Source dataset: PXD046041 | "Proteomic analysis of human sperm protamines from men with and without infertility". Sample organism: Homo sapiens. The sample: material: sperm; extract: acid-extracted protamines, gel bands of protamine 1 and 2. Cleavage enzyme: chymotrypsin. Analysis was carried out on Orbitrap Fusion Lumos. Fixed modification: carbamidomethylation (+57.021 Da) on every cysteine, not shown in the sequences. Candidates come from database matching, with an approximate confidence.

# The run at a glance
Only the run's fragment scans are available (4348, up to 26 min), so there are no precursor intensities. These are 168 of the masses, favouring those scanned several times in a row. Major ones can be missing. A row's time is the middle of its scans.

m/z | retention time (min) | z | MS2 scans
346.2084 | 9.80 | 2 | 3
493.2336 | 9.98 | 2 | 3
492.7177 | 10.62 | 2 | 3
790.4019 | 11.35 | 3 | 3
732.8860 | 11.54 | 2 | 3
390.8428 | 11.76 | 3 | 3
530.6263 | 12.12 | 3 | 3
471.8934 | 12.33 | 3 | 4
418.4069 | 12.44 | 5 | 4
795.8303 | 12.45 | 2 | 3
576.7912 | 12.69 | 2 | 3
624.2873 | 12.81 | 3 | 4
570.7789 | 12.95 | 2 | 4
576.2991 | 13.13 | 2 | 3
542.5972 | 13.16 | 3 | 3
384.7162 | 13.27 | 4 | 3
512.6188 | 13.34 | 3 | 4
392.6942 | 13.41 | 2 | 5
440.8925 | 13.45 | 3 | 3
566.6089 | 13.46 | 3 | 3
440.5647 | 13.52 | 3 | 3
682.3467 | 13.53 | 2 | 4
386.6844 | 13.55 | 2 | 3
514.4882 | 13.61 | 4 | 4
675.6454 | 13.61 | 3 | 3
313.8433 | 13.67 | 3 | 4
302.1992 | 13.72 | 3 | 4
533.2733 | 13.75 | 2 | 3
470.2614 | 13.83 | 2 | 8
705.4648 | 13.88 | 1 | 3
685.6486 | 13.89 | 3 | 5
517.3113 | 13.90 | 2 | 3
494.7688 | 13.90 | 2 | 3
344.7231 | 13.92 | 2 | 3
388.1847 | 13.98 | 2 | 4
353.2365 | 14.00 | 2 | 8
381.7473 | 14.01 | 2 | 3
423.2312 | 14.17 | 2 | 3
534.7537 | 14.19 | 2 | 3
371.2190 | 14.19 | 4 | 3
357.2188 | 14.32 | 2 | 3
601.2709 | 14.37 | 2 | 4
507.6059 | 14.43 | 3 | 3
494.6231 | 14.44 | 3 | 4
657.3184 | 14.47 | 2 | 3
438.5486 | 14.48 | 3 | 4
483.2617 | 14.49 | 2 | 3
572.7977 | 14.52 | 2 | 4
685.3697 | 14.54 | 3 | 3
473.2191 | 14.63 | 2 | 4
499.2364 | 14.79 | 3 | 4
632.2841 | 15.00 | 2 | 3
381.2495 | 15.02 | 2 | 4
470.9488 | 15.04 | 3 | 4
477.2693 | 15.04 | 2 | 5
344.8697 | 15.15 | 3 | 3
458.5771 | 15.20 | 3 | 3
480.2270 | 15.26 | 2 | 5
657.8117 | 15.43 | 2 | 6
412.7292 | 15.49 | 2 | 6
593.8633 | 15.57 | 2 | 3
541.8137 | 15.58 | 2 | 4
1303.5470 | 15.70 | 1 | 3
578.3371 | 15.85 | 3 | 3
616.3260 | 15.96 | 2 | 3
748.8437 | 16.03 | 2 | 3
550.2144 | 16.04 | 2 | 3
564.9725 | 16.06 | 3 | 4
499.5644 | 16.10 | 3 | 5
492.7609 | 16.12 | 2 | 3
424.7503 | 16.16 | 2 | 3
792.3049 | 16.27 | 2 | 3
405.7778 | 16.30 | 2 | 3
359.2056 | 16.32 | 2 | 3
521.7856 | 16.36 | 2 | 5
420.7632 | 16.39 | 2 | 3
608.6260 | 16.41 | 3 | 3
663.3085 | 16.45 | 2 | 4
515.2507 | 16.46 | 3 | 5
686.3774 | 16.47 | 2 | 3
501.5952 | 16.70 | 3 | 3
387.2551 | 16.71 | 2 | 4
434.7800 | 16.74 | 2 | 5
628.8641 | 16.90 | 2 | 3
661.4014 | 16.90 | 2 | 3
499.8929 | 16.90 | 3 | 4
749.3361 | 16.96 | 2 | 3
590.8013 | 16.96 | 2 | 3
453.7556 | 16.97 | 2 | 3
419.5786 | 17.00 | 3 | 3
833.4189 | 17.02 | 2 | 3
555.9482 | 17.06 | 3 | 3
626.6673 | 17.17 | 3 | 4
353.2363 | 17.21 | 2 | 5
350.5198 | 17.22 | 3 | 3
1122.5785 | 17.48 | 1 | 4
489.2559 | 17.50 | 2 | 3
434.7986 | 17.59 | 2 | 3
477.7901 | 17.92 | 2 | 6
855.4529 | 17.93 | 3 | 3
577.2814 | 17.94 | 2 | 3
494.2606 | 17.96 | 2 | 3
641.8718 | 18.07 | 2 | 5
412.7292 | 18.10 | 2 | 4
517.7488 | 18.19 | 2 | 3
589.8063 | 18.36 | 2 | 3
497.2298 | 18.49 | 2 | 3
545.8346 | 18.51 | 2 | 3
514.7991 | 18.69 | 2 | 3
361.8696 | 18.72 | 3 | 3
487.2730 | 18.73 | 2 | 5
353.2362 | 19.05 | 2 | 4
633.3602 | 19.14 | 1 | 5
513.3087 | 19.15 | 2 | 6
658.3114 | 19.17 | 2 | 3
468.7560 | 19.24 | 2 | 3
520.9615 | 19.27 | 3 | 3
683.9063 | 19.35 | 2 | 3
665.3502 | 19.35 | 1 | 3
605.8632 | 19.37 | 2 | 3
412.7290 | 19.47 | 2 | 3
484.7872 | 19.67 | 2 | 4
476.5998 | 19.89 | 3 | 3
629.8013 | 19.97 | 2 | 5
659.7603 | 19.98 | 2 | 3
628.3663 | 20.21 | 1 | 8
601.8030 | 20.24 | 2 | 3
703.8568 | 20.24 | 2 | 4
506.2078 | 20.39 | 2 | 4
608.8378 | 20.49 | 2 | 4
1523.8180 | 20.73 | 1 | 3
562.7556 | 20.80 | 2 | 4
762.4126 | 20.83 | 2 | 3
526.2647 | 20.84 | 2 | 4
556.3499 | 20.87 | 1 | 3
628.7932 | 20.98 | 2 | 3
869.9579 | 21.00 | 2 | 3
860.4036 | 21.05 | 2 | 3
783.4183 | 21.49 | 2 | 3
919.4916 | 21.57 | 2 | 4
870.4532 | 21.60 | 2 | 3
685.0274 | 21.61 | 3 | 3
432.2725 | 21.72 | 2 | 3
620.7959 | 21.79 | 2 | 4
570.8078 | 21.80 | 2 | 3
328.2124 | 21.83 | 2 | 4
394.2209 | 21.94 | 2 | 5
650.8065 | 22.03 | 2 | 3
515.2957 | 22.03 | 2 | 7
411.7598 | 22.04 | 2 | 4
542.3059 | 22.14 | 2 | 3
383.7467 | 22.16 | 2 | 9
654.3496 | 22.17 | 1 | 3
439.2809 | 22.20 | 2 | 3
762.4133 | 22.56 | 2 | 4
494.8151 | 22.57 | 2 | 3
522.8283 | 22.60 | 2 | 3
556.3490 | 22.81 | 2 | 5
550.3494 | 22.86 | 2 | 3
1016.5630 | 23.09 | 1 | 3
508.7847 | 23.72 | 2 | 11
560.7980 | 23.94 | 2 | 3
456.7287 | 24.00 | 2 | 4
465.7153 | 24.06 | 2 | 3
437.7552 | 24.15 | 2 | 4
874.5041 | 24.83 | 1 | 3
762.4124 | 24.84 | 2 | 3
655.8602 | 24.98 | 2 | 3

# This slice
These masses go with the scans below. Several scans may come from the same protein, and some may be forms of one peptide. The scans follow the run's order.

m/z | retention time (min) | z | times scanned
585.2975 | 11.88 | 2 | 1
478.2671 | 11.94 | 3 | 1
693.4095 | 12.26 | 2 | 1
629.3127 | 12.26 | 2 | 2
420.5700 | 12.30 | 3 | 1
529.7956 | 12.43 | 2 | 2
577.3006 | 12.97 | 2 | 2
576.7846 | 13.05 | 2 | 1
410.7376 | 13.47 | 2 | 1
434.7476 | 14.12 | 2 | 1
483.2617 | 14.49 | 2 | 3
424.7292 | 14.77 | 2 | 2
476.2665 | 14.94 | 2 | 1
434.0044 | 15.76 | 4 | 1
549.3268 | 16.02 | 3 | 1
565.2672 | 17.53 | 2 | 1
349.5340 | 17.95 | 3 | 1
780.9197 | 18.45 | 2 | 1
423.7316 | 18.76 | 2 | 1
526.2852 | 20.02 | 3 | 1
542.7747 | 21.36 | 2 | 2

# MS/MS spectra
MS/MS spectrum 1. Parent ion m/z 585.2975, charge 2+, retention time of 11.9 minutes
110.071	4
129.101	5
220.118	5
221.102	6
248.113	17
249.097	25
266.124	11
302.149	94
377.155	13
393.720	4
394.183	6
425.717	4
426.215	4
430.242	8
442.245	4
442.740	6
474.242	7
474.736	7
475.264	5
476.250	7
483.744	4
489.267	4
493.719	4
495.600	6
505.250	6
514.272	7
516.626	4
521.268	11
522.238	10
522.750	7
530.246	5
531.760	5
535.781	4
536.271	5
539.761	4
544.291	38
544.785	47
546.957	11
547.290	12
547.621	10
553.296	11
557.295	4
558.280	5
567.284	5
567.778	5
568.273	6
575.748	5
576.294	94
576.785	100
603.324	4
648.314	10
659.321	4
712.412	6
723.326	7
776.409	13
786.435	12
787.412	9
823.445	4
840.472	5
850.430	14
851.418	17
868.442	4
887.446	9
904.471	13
Assigned peaks: y2 +PW 302.149 | y3 +K 430.242 | y5 +AM(+15.99) 648.314 | y6 +K 776.409 | y7 +Q 904.471 | y8²⁺ +H 521.268 | b2 +QH 266.124 | b3 +Q 394.183 | b7 868.442 | y6-CH4SO 712.412 | y7-CH4SO 840.472 | y7-NH3 887.446 | y8-CH4SO²⁺ 489.267 | b2-H2O 248.113 | b2-NH3 249.097 | b3-NH3 377.155 | b4-NH3 505.250 | b6-NH3 723.326 | b7-H2O 850.430 | b7-NH3 851.418 | b7-H2O²⁺ 425.717 | b7-NH3²⁺ 426.215 | b8-H2O²⁺ 474.242 | b8-NH3²⁺ 474.736 | p-CH4SO²⁺ 553.296 | p-H2O²⁺ 576.294 | p-NH3²⁺ 576.785 | int KAM(+15.99)K 475.264 | immonium H 110.071
Best candidate: QHQKAM(+15.99)KPW, 0.99

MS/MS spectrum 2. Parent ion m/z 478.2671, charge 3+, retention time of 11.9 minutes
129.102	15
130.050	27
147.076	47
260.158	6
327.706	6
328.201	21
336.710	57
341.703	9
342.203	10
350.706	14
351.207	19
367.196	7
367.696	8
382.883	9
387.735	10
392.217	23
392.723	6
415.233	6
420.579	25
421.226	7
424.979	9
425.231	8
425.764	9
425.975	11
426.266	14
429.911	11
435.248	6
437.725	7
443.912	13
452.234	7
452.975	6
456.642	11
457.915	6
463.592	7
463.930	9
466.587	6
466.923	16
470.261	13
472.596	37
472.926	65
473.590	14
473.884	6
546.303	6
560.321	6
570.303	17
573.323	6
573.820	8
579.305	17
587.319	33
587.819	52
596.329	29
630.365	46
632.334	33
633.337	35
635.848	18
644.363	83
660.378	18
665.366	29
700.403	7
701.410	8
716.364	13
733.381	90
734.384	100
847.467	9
Assigned peaks: y1 +Q 147.076 | y2 +I 260.158 | y5 +SRE 632.334 | y6 +T 733.381 | y6²⁺ 367.196 | b5 587.319 | b6 +I 700.403 | b6²⁺ 350.706 | y1-NH3 130.050 | y6-NH3 716.364 | b5-NH3 570.303 | b6-H2O²⁺ 341.703 | b7-NH3²⁺ 392.723 | p-NH3³⁺ 472.596
Best candidate: NKRSTITSREIQ, 0.90

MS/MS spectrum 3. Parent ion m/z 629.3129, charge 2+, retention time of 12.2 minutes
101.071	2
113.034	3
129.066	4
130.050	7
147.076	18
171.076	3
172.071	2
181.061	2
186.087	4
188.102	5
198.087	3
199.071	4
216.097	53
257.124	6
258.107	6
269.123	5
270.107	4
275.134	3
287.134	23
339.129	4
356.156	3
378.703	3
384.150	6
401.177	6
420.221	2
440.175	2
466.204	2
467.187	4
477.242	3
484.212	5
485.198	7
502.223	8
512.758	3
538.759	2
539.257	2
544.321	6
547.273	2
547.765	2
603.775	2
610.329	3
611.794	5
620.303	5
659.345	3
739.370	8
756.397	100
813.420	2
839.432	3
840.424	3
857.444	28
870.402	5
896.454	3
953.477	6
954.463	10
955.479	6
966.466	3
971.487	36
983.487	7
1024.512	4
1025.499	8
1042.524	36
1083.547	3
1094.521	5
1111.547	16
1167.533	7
Assigned peaks: nothing assigned
Best candidate: unknown

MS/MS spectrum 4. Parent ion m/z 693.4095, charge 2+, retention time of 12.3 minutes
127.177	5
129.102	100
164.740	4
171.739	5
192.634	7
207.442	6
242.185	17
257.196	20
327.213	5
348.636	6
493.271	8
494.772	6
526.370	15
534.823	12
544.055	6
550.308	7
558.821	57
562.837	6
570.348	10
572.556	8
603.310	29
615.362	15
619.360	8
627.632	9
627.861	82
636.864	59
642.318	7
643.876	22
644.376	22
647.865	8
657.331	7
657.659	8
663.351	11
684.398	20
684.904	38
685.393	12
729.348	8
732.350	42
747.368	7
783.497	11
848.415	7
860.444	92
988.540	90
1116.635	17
Assigned peaks: y5 603.310 | y6 +E 732.350 | y7 +K 860.444 | y8 +K 988.540 | y8²⁺ 494.772 | y9 +K 1116.635 | y9²⁺ 558.821 | y10²⁺ +I 615.362 | y11²⁺ +G 643.876 | b5 526.370 | b10²⁺ 570.348 | b11²⁺ +D 627.861 | y9-NH3²⁺ 550.308 | a2 129.102 | a3 242.185 | p-H2O²⁺ 684.398 | int KK 257.196 | y11²⁺+i 644.376
Best candidate: VGIKKKEERADL, 0.99

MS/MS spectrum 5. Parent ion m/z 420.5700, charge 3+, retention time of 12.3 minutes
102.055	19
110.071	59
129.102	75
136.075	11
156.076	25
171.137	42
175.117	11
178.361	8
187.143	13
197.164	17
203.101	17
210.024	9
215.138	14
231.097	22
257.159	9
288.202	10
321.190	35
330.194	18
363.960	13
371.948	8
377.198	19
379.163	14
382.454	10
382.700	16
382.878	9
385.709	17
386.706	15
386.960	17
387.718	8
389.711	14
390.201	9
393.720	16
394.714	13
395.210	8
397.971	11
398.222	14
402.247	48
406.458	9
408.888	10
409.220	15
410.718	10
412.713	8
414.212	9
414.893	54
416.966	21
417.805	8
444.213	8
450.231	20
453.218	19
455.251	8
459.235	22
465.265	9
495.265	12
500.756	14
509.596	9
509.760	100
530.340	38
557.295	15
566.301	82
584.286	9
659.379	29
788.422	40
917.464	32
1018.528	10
Assigned peaks: y2 +RL 288.202 | y3 +N 402.247 | y4 +K 530.340 | y5 +E 659.379 | y5²⁺ 330.194 | y6 +E 788.422 | y6²⁺ 394.714 | y7 +E 917.464 | y7²⁺ 459.235 | y8²⁺ +T 509.760 | y9²⁺ +L 566.301 | y4-NH3²⁺ 257.159 | y5-H2O²⁺ 321.190 | y6-H2O²⁺ 385.709 | y7-H2O²⁺ 450.231 | y8-H2O²⁺ 500.756 | y9-H2O²⁺ 557.295 | b4-NH3 455.251 | b5-NH3 584.286 | p-NH3³⁺ 414.893 | int LT-CO 187.143 | int TE-CO 203.101 | int LT 215.138 | int TE 231.097 | immonium E 102.055
Best candidate: KLTEEEKNRL, 0.99

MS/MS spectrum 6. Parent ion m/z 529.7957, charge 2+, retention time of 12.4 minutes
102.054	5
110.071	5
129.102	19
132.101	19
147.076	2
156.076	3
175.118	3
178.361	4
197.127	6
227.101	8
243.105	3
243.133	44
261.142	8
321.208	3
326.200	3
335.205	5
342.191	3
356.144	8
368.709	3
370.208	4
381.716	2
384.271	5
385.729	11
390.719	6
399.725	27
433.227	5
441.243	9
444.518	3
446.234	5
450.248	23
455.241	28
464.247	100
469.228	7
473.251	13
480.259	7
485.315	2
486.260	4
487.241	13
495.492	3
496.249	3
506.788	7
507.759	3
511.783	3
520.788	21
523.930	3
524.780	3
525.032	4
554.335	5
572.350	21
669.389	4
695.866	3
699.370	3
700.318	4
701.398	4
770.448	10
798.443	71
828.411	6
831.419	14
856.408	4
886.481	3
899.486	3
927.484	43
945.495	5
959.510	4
Assigned peaks: y1 +L 132.101 | y2 +E 261.142 | y4 +PE 487.241 | y7 +RTS 831.419 | y8 +K 959.510 | y8²⁺ 480.259 | b3 +VKR 384.271 | b4 +T 485.315 | b5 +S 572.350 | b6²⁺ +P 335.205 | b7 +E 798.443 | b7²⁺ 399.725 | b8 +E 927.484 | b8²⁺ 464.247 | y2-H2O 243.133 | y4-H2O 469.228 | b5-H2O 554.335 | b6-H2O²⁺ 326.200 | b7-H2O²⁺ 390.719 | b8-H2O²⁺ 455.241 | a7 770.448 | a8 899.486 | p-H2O²⁺ 520.788 | int PE 227.101 | int PEE 356.144 | immonium E 102.054
Best candidate: VKRTSPEEL, 0.99

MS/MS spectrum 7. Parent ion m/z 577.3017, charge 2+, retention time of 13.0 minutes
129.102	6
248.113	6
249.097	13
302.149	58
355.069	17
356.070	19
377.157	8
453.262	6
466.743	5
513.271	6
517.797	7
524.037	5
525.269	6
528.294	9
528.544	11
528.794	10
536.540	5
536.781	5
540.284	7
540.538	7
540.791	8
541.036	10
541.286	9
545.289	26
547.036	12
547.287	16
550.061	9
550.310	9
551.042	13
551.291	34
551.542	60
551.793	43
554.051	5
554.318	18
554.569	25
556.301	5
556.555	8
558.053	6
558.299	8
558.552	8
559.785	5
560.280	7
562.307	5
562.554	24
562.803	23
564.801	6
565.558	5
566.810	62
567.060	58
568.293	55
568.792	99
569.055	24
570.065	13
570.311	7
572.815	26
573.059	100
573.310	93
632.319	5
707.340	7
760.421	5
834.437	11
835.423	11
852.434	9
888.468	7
Against scan 1, this peptide measures about 15.99 Da lighter. Shared peaks include scan 1's y2. Moved by the same mass, divided by the ion's charge: scan 1's y5 to 632.319, y6 to 760.421, y7 to 888.468, y8²⁺ to 513.271.
Assigned peaks: y2 +PW 302.149 | y5 +AMK 632.319 | y6 +K 760.421 | y7 +Q 888.468 | y8²⁺ +H 513.271 | b2-H2O 248.113 | b2-NH3 249.097 | b3-NH3 377.157 | b6-NH3 707.340 | b7-H2O 834.437 | b7-NH3 835.423 | b8-NH3²⁺ 466.743 | p-H2O²⁺ 568.293 | p-NH3²⁺ 568.792
Best candidate: QHQKAMKPW, 0.99

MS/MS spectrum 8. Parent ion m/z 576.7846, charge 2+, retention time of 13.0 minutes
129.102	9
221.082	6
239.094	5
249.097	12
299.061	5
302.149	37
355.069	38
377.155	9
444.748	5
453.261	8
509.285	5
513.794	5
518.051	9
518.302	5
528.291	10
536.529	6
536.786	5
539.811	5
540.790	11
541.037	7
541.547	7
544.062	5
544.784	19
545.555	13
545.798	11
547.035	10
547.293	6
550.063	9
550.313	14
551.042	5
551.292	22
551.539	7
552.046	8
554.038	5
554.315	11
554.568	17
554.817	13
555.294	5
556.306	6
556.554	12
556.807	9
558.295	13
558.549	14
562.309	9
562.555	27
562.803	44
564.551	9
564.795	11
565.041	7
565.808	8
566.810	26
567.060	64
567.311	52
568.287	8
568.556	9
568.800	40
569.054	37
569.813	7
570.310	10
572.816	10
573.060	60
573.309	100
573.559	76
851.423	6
Compared with scan 1, the neutral mass is about 17.03 Da lighter. Recurring here: scan 1's y2. Moved by the same mass: scan 1's b2 to 249.097, b3 to 377.155, b7 to 851.423.
Assigned peaks: y2 +PW 302.149 | b2 +(-17.03)-QH 249.097 | b3 +Q 377.155 | b7 851.423 | p-CH4SO²⁺ 544.784
Best candidate: (-17.03)-QHQKAM(+15.99)KPW, 0.80; or something else, 0.20

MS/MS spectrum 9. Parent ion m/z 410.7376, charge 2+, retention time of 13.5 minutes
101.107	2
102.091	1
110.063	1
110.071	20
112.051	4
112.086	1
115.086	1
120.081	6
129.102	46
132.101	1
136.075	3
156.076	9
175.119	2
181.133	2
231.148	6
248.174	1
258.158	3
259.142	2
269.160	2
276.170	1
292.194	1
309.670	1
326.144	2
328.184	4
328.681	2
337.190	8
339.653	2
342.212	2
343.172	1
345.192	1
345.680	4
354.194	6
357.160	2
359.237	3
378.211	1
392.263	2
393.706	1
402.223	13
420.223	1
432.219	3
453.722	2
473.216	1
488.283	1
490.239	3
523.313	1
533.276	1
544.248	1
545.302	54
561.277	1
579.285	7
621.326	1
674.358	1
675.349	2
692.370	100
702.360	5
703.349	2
Assigned peaks: y1 +L 132.101 | y3 +RA 359.237 | y4 +E 488.283 | y5 +G 545.302 | y6 +F 692.370 | b2 +KF 276.170 | b5²⁺ +GER 309.670 | b6²⁺ +A 345.192 | y3-NH3 342.212 | y6-H2O 674.358 | y6-NH3 675.349 | b2-H2O 258.158 | b2-NH3 259.142 | a1 101.107 | a2 248.174 | p-NH3²⁺ 402.223 | int GER 343.172 | int FGER 490.239 | immonium R-NH3 112.086 | immonium F 120.081
Best candidate: KFGERAL, 0.99

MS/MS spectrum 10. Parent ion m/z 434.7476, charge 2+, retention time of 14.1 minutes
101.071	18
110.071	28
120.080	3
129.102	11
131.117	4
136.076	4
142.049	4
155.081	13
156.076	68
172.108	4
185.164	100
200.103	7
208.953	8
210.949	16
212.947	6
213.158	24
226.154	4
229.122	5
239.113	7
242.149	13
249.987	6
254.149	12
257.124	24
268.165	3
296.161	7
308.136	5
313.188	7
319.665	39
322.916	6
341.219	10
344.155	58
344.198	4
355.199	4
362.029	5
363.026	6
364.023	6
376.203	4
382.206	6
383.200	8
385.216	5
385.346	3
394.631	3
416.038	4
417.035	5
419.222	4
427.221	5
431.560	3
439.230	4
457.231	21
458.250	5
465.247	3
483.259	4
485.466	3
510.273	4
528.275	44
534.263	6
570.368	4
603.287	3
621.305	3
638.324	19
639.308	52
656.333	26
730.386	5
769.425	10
Assigned peaks: y1 +H 156.076 | y2 +T 257.124 | y3 +S 344.155 | y4²⁺ +I 229.122 | y5 +A 528.275 | y6 +Q 656.333 | y7 +L 769.425 | y7²⁺ 385.216 | b2 +VL 213.158 | b3 +Q 341.219 | y2-H2O 239.113 | y4-H2O 439.230 | y6-H2O 638.324 | y6-NH3 639.308 | y6-H2O²⁺ 319.665 | y7-H2O²⁺ 376.203 | a2 185.164 | int QA-CO 172.108 | int QA 200.103 | int LQ 242.149 | int LQA 313.188 | immonium Q 101.071 | immonium H 110.071
Best candidate: VLQAISTH, 0.99

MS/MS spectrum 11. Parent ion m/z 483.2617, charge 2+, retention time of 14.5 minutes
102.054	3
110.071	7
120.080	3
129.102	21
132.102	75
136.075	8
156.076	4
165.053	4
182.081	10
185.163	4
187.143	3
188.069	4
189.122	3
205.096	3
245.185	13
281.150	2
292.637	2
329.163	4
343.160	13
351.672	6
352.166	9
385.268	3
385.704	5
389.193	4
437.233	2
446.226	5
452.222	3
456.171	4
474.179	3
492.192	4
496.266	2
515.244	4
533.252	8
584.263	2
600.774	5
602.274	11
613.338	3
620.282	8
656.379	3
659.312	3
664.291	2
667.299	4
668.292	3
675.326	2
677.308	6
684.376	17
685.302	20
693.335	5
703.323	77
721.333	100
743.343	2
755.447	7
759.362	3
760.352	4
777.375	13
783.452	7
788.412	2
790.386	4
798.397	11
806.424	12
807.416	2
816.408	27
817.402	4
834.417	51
Assigned peaks: y1 +L 132.102 | y2 +I 245.185 | b4 446.226 | b5 +S 533.252 | b6 +S 620.282 | b7 +T 721.333 | b8 +I 834.417 | b5-H2O 515.244 | b6-H2O 602.274 | b7-H2O 703.323 | b7-H2O²⁺ 352.166 | b8-H2O 816.408 | a7 693.335 | a8 806.424 | immonium E 102.054
Best candidate: KTSESSTIL, 0.99

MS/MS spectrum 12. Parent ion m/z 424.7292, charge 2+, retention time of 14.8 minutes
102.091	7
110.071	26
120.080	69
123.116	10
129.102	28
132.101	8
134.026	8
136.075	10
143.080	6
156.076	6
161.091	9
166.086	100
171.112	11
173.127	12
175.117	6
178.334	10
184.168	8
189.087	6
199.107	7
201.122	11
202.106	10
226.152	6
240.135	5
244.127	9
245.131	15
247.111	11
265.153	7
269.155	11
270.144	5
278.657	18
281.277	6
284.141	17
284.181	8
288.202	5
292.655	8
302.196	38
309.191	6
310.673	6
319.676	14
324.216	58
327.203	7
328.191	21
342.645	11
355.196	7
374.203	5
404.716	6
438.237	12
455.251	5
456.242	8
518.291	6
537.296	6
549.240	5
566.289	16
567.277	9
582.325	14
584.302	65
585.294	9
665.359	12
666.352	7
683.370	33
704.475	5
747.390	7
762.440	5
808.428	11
Assigned peaks: y1 +F 166.086 | y2 +V 265.153 | y6²⁺ 374.203 | b2 +TP 199.107 | b3 +K 327.203 | b4 +E 456.242 | b5 +Q 584.302 | b5²⁺ 292.655 | b6 +V 683.370 | b3-H2O 309.191 | b4-H2O 438.237 | b5-H2O 566.289 | b5-NH3 567.277 | b5-NH3²⁺ 284.141 | b6-H2O 665.359 | a2 171.112 | int PKE 355.196 | int PKEQV 582.325 | immonium F 120.080
Best candidate: TPKEQVF, 0.99

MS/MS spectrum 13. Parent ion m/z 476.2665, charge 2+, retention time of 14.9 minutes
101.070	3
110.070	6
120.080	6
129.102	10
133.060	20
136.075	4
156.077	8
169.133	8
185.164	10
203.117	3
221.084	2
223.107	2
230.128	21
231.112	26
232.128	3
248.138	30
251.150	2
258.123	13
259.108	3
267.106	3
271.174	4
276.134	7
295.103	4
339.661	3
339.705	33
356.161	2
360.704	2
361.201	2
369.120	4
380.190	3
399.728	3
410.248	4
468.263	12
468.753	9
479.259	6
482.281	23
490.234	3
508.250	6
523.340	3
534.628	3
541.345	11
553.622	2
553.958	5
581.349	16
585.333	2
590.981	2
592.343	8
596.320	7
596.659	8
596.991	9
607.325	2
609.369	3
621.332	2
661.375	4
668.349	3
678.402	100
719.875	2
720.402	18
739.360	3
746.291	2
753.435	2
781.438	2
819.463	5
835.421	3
Assigned peaks: y1 +N 133.060 | y2 +V 232.128 | b4 479.259 | b5 +I 592.343 | b6 +Q 720.402 | b6²⁺ 360.704 | b7 +V 819.463 | y7-NH3 835.421 | a2 185.164 | immonium Q 101.070 | immonium H 110.070
Best candidate: VIEHIQVN, 0.85; or something else, 0.15

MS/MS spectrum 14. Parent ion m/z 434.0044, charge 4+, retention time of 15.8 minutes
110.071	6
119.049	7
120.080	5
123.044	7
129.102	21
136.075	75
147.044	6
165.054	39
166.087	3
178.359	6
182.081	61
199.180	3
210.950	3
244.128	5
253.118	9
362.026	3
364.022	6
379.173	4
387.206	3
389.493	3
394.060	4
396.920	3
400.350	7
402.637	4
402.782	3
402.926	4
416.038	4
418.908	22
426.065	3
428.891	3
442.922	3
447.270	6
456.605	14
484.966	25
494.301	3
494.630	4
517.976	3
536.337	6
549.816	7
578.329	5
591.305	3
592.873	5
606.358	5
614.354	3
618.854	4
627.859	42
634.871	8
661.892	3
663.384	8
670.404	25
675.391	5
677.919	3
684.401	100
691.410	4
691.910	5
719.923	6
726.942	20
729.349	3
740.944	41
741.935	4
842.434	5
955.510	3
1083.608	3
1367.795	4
Assigned peaks: y1 +Y 182.081 | y2 +A 253.118 | b11²⁺ 627.859 | b11³⁺ 418.908 | b12 +L 1367.795 | b12²⁺ 684.401 | b12³⁺ 456.605 | b13²⁺ +I 740.944 | b13³⁺ 494.301 | b14³⁺ +A 517.976 | b11-H2O²⁺ 618.854 | b12-H2O²⁺ 675.391 | a2 129.102 | immonium Y 136.075
Best candidate: VGIKKKEERADLIAY, 0.90

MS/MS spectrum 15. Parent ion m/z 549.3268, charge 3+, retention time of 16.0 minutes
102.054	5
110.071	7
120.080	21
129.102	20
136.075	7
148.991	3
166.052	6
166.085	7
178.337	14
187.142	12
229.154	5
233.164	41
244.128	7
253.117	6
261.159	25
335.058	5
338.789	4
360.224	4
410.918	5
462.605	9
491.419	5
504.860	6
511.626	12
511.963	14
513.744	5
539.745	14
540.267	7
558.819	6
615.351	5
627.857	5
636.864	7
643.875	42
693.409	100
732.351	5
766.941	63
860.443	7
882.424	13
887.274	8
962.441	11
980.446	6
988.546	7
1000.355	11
Relative to scan 4, this peptide measures about 260.15 Da heavier. Shared peaks include scan 4's y6, y7, y8, y9²⁺ and y11²⁺.
Assigned peaks: y6 732.351 | y7 +K 860.443 | y8 +K 988.546 | y9²⁺ +K 558.819 | y11²⁺ +GI 643.875 | y12²⁺ +V 693.409 | y12³⁺ 462.605 | y13²⁺ +F 766.941 | y13³⁺ 511.626 | b2 +IF 261.159 | b3 +V 360.224 | a2 233.164 | immonium E 102.054 | immonium F 120.080 | y13³⁺+i 511.963
Best candidate: IFVGIKKKEERADL, 0.99

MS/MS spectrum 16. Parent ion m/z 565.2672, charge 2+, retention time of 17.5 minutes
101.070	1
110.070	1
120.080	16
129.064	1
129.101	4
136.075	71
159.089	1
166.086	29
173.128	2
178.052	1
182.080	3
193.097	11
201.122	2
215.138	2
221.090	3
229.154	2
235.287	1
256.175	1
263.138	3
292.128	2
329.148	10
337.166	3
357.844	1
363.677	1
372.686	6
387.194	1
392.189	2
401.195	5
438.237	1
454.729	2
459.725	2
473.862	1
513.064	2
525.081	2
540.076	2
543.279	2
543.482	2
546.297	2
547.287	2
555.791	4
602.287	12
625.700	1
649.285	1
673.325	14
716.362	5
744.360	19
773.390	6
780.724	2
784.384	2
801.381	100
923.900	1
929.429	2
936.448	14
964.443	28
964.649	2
Assigned peaks: y1 +F 166.086 | y2 +Y 329.148 | b2 +RV 256.175 | b6 602.287 | b7 +A 673.325 | b7²⁺ 337.166 | b8 +A 744.360 | b8²⁺ 372.686 | b9 +G 801.381 | b9²⁺ 401.195 | b10 +Y 964.443 | b8-H2O²⁺ 363.677 | b9-H2O²⁺ 392.189 | a8 716.362 | a9 773.390 | a10 936.448 | int AG-CO 101.070 | int AG 129.064 | int GY-CO 193.097 | int GY 221.090 | int AGY 292.128 | immonium F 120.080 | immonium Y 136.075
Best candidate: RVSGSDAAGYF, 0.99

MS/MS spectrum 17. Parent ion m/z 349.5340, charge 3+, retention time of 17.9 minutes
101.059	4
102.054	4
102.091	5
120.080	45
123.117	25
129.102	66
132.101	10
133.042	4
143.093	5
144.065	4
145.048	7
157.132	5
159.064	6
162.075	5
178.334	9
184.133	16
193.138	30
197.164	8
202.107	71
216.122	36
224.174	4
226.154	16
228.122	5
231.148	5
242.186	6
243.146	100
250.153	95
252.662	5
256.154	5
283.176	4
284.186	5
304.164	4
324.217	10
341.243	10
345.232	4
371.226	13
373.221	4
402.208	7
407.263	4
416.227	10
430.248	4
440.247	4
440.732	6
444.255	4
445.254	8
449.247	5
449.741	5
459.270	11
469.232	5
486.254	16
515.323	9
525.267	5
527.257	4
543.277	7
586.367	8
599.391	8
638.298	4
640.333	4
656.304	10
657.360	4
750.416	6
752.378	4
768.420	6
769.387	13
Assigned peaks: y1 +L 132.101 | y3 +KF 407.263 | y4²⁺ +P 252.662 | b2 +KL 242.186 | b3 +E 371.226 | b4 +D 486.254 | b5 +G 543.277 | b6 +P 640.333 | b7 +K 768.420 | b2-H2O 224.174 | b4-NH3 469.232 | b5-H2O 525.267 | b7-H2O 750.416 | b8-H2O²⁺ 449.247 | b8-NH3²⁺ 449.741 | immonium E 102.054 | immonium F 120.080
Best candidate: KLEDGPKFL, 0.99

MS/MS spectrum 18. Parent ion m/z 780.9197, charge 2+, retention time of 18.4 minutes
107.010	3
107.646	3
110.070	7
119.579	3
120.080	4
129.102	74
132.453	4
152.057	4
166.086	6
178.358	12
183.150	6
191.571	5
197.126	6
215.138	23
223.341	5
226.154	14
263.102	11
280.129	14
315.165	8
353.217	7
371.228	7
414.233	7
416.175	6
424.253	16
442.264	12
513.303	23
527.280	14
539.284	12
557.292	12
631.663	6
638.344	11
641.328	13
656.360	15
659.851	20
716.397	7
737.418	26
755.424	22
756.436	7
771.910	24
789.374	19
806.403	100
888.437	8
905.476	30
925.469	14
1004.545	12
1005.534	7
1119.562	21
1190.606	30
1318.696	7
Assigned peaks: y1 +F 166.086 | y2 +N 280.129 | y7 806.403 | y8 +V 905.476 | y9 +V 1004.545 | y10 +D 1119.562 | y11 +A 1190.606 | y12 +K 1318.696 | y12²⁺ 659.851 | y13²⁺ +L 716.397 | b3 +ELK 371.228 | b4 +A 442.264 | b5 +D 557.292 | b6 +V 656.360 | b7 +V 755.424 | y2-NH3 263.102 | y7-NH3 789.374 | y8-NH3 888.437 | b3-H2O 353.217 | b4-H2O 424.253 | b5-H2O 539.284 | b6-H2O 638.344 | b7-H2O 737.418 | a2 215.138 | p-H2O²⁺ 771.910 | int VP 197.126 | int PK 226.154 | int KAD 315.165 | int KADV 414.233 | int TAEN 416.175 | int PKTAE 527.280 | int PKTAEN 641.328 | immonium F 120.080
Best candidate: ELKADVVPKTAENF, 0.99

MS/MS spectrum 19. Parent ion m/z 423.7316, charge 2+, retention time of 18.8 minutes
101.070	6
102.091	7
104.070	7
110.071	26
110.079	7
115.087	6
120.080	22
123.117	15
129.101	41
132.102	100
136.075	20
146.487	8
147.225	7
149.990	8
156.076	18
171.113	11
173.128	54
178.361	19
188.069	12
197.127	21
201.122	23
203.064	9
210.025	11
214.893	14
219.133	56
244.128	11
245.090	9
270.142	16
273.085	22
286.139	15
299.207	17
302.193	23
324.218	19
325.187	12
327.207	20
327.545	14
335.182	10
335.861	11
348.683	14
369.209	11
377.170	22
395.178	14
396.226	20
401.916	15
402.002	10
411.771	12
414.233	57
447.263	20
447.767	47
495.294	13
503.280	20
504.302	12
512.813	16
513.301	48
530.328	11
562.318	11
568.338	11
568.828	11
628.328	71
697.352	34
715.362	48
Assigned peaks: y1 +L 132.102 | y2 +S 219.133 | b3 +KGL 299.207 | b4 +D 414.233 | b5 +V 513.301 | b6 +D 628.328 | b7 +S 715.362 | y2-H2O 201.122 | b4-H2O 396.226 | b5-H2O 495.294 | b7-H2O 697.352 | int GLD 286.139
Best candidate: KGLDVDSL, 0.98

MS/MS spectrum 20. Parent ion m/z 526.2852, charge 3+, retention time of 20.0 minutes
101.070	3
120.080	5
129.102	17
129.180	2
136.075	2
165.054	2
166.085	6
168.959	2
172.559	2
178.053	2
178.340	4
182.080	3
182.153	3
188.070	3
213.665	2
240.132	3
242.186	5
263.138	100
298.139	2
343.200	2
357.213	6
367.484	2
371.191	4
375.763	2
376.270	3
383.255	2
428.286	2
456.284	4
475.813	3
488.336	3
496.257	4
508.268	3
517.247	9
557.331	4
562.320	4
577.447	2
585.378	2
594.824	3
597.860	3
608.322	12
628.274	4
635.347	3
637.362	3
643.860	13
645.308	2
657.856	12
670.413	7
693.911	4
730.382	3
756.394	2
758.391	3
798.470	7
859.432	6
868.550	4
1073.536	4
Assigned peaks: y1 +F 166.085 | y2 +P 263.138 | b2 +LK 242.186 | b3 +D 357.213 | b4 +V 456.284 | b5 +T 557.331 | b6 +L 670.413 | b7 +Q 798.470 | b10²⁺ +KQ(+0.98)C 608.322 | b11²⁺ +V 657.856 | a4 428.286 | int KDV 343.200 | int KQ(+0.98)CV 517.247 | immonium Q 101.070 | immonium F 120.080
Best candidate: LKDVTLQKQ(+0.98)CVPF, 0.85; or something else, 0.15

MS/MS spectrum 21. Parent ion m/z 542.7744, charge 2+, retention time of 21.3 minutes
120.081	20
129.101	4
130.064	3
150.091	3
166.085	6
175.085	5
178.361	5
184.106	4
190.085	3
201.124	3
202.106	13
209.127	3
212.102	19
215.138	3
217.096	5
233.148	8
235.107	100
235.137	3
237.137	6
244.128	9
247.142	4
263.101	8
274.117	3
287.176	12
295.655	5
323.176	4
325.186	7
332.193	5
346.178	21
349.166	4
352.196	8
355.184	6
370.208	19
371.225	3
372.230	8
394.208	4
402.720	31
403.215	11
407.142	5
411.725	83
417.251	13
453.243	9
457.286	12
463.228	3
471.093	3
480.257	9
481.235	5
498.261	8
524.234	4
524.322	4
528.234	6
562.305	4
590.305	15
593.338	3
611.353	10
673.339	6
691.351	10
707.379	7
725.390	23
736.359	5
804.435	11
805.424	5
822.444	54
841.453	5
Assigned peaks: y2 +TL 233.148 | y3 +H 370.208 | y4 +Q 498.261 | y5 +I 611.353 | y6 +N 725.390 | y7 +P 822.444 | y7²⁺ 411.725 | b2 +DF 263.101 | y2-H2O 215.138 | y3-H2O 352.196 | y4-H2O 480.257 | y4-NH3 481.235 | y5-H2O 593.338 | y6-H2O 707.379 | y7-H2O 804.435 | y7-NH3 805.424 | y7-H2O²⁺ 402.720 | y7-NH3²⁺ 403.215 | a2 235.107 | int PN-CO 184.106 | int PN 212.102 | int PNI 325.186 | int PNIQ 453.243 | int PNIQH 590.305 | int PNIQHT 691.351 | immonium F 120.081
Best candidate: DFPNIQHTL, 0.99

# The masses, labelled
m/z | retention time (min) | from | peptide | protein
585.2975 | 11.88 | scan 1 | QHQKAM(+15.99)KPW | CSN1S2 of Bos taurus, a contaminant
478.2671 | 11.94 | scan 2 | NKRSTITSREIQ | H2BC13 (or a close relative)
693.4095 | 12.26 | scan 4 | VGIKKKEERADL | CYCS
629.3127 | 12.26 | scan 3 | not assigned | -
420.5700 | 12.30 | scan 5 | KLTEEEKNRL | CSN1S2 of Bos taurus, a contaminant
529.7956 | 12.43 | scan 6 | VKRTSPEEL | SPANXB1 (or a close relative)
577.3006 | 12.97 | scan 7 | QHQKAMKPW | CSN1S2 of Bos taurus, a contaminant
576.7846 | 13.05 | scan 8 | (-17.03)-QHQKAM(+15.99)KPW (uncertain) | CSN1S2 of Bos taurus, a contaminant, if the peptide is right
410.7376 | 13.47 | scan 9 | KFGERAL | ALB of Bos taurus, a contaminant
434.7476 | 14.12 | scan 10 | VLQAISTH | H1-7
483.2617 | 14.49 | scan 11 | KTSESSTIL | SPANXB1 (or a close relative)
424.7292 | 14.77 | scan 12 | TPKEQVF | PIERCE2
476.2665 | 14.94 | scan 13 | VIEHIQVN | RPL17
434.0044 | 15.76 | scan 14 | VGIKKKEERADLIAY | CYCS
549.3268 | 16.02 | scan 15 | IFVGIKKKEERADL | CYCS
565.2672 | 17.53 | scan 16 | RVSGSDAAGYF | H1-7
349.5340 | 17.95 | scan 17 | KLEDGPKFL | EEF1A1 (or a close relative)
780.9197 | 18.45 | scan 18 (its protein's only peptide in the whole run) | ELKADVVPKTAENF | PPIF (rests on one peptide)
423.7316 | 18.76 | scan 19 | KGLDVDSL | RPL17
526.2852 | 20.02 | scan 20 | LKDVTLQKQ(+0.98)CVPF | RPL17
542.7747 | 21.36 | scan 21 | DFPNIQHTL | PIERCE2

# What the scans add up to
- Scans 1, 5 and 7: 2 peptides of Alpha-S2-casein (CSN1S2, P02663, Bos taurus), a common contaminant. These scans cover residues 167-176 and 200-208 of its 222 residues. Scan 8 may belong here too.
- Scans 4, 14 and 15: 3 peptides of Cytochrome c (CYCS, P99999). These scans cover residues 82-98 of its 105 residues.
- Scans 6 and 11: 2 peptides of Sperm protein associated with the nucleus on the X chromosome B1 (SPANXB1, Q9NS25). These scans cover residues 49-57 and 65-73 of its 103 residues. Each could also come from a close relative.
- Scans 10 and 16: 2 peptides of Testis-specific H1 histone (H1-7, Q75WM6). These scans cover residues 64-71 and 110-120 of its 255 residues.
- Scans 12 and 21: 2 peptides of Piercer of microtubule wall 2 protein (PIERCE2, H3BRN8). These scans cover residues 81-87 and 113-121 of its 121 residues.
- Scans 13, 19 and 20: 3 peptides of Large ribosomal subunit protein uL22 (RPL17, P18621). These scans cover residues 48-60 and 105-120 of its 184 residues.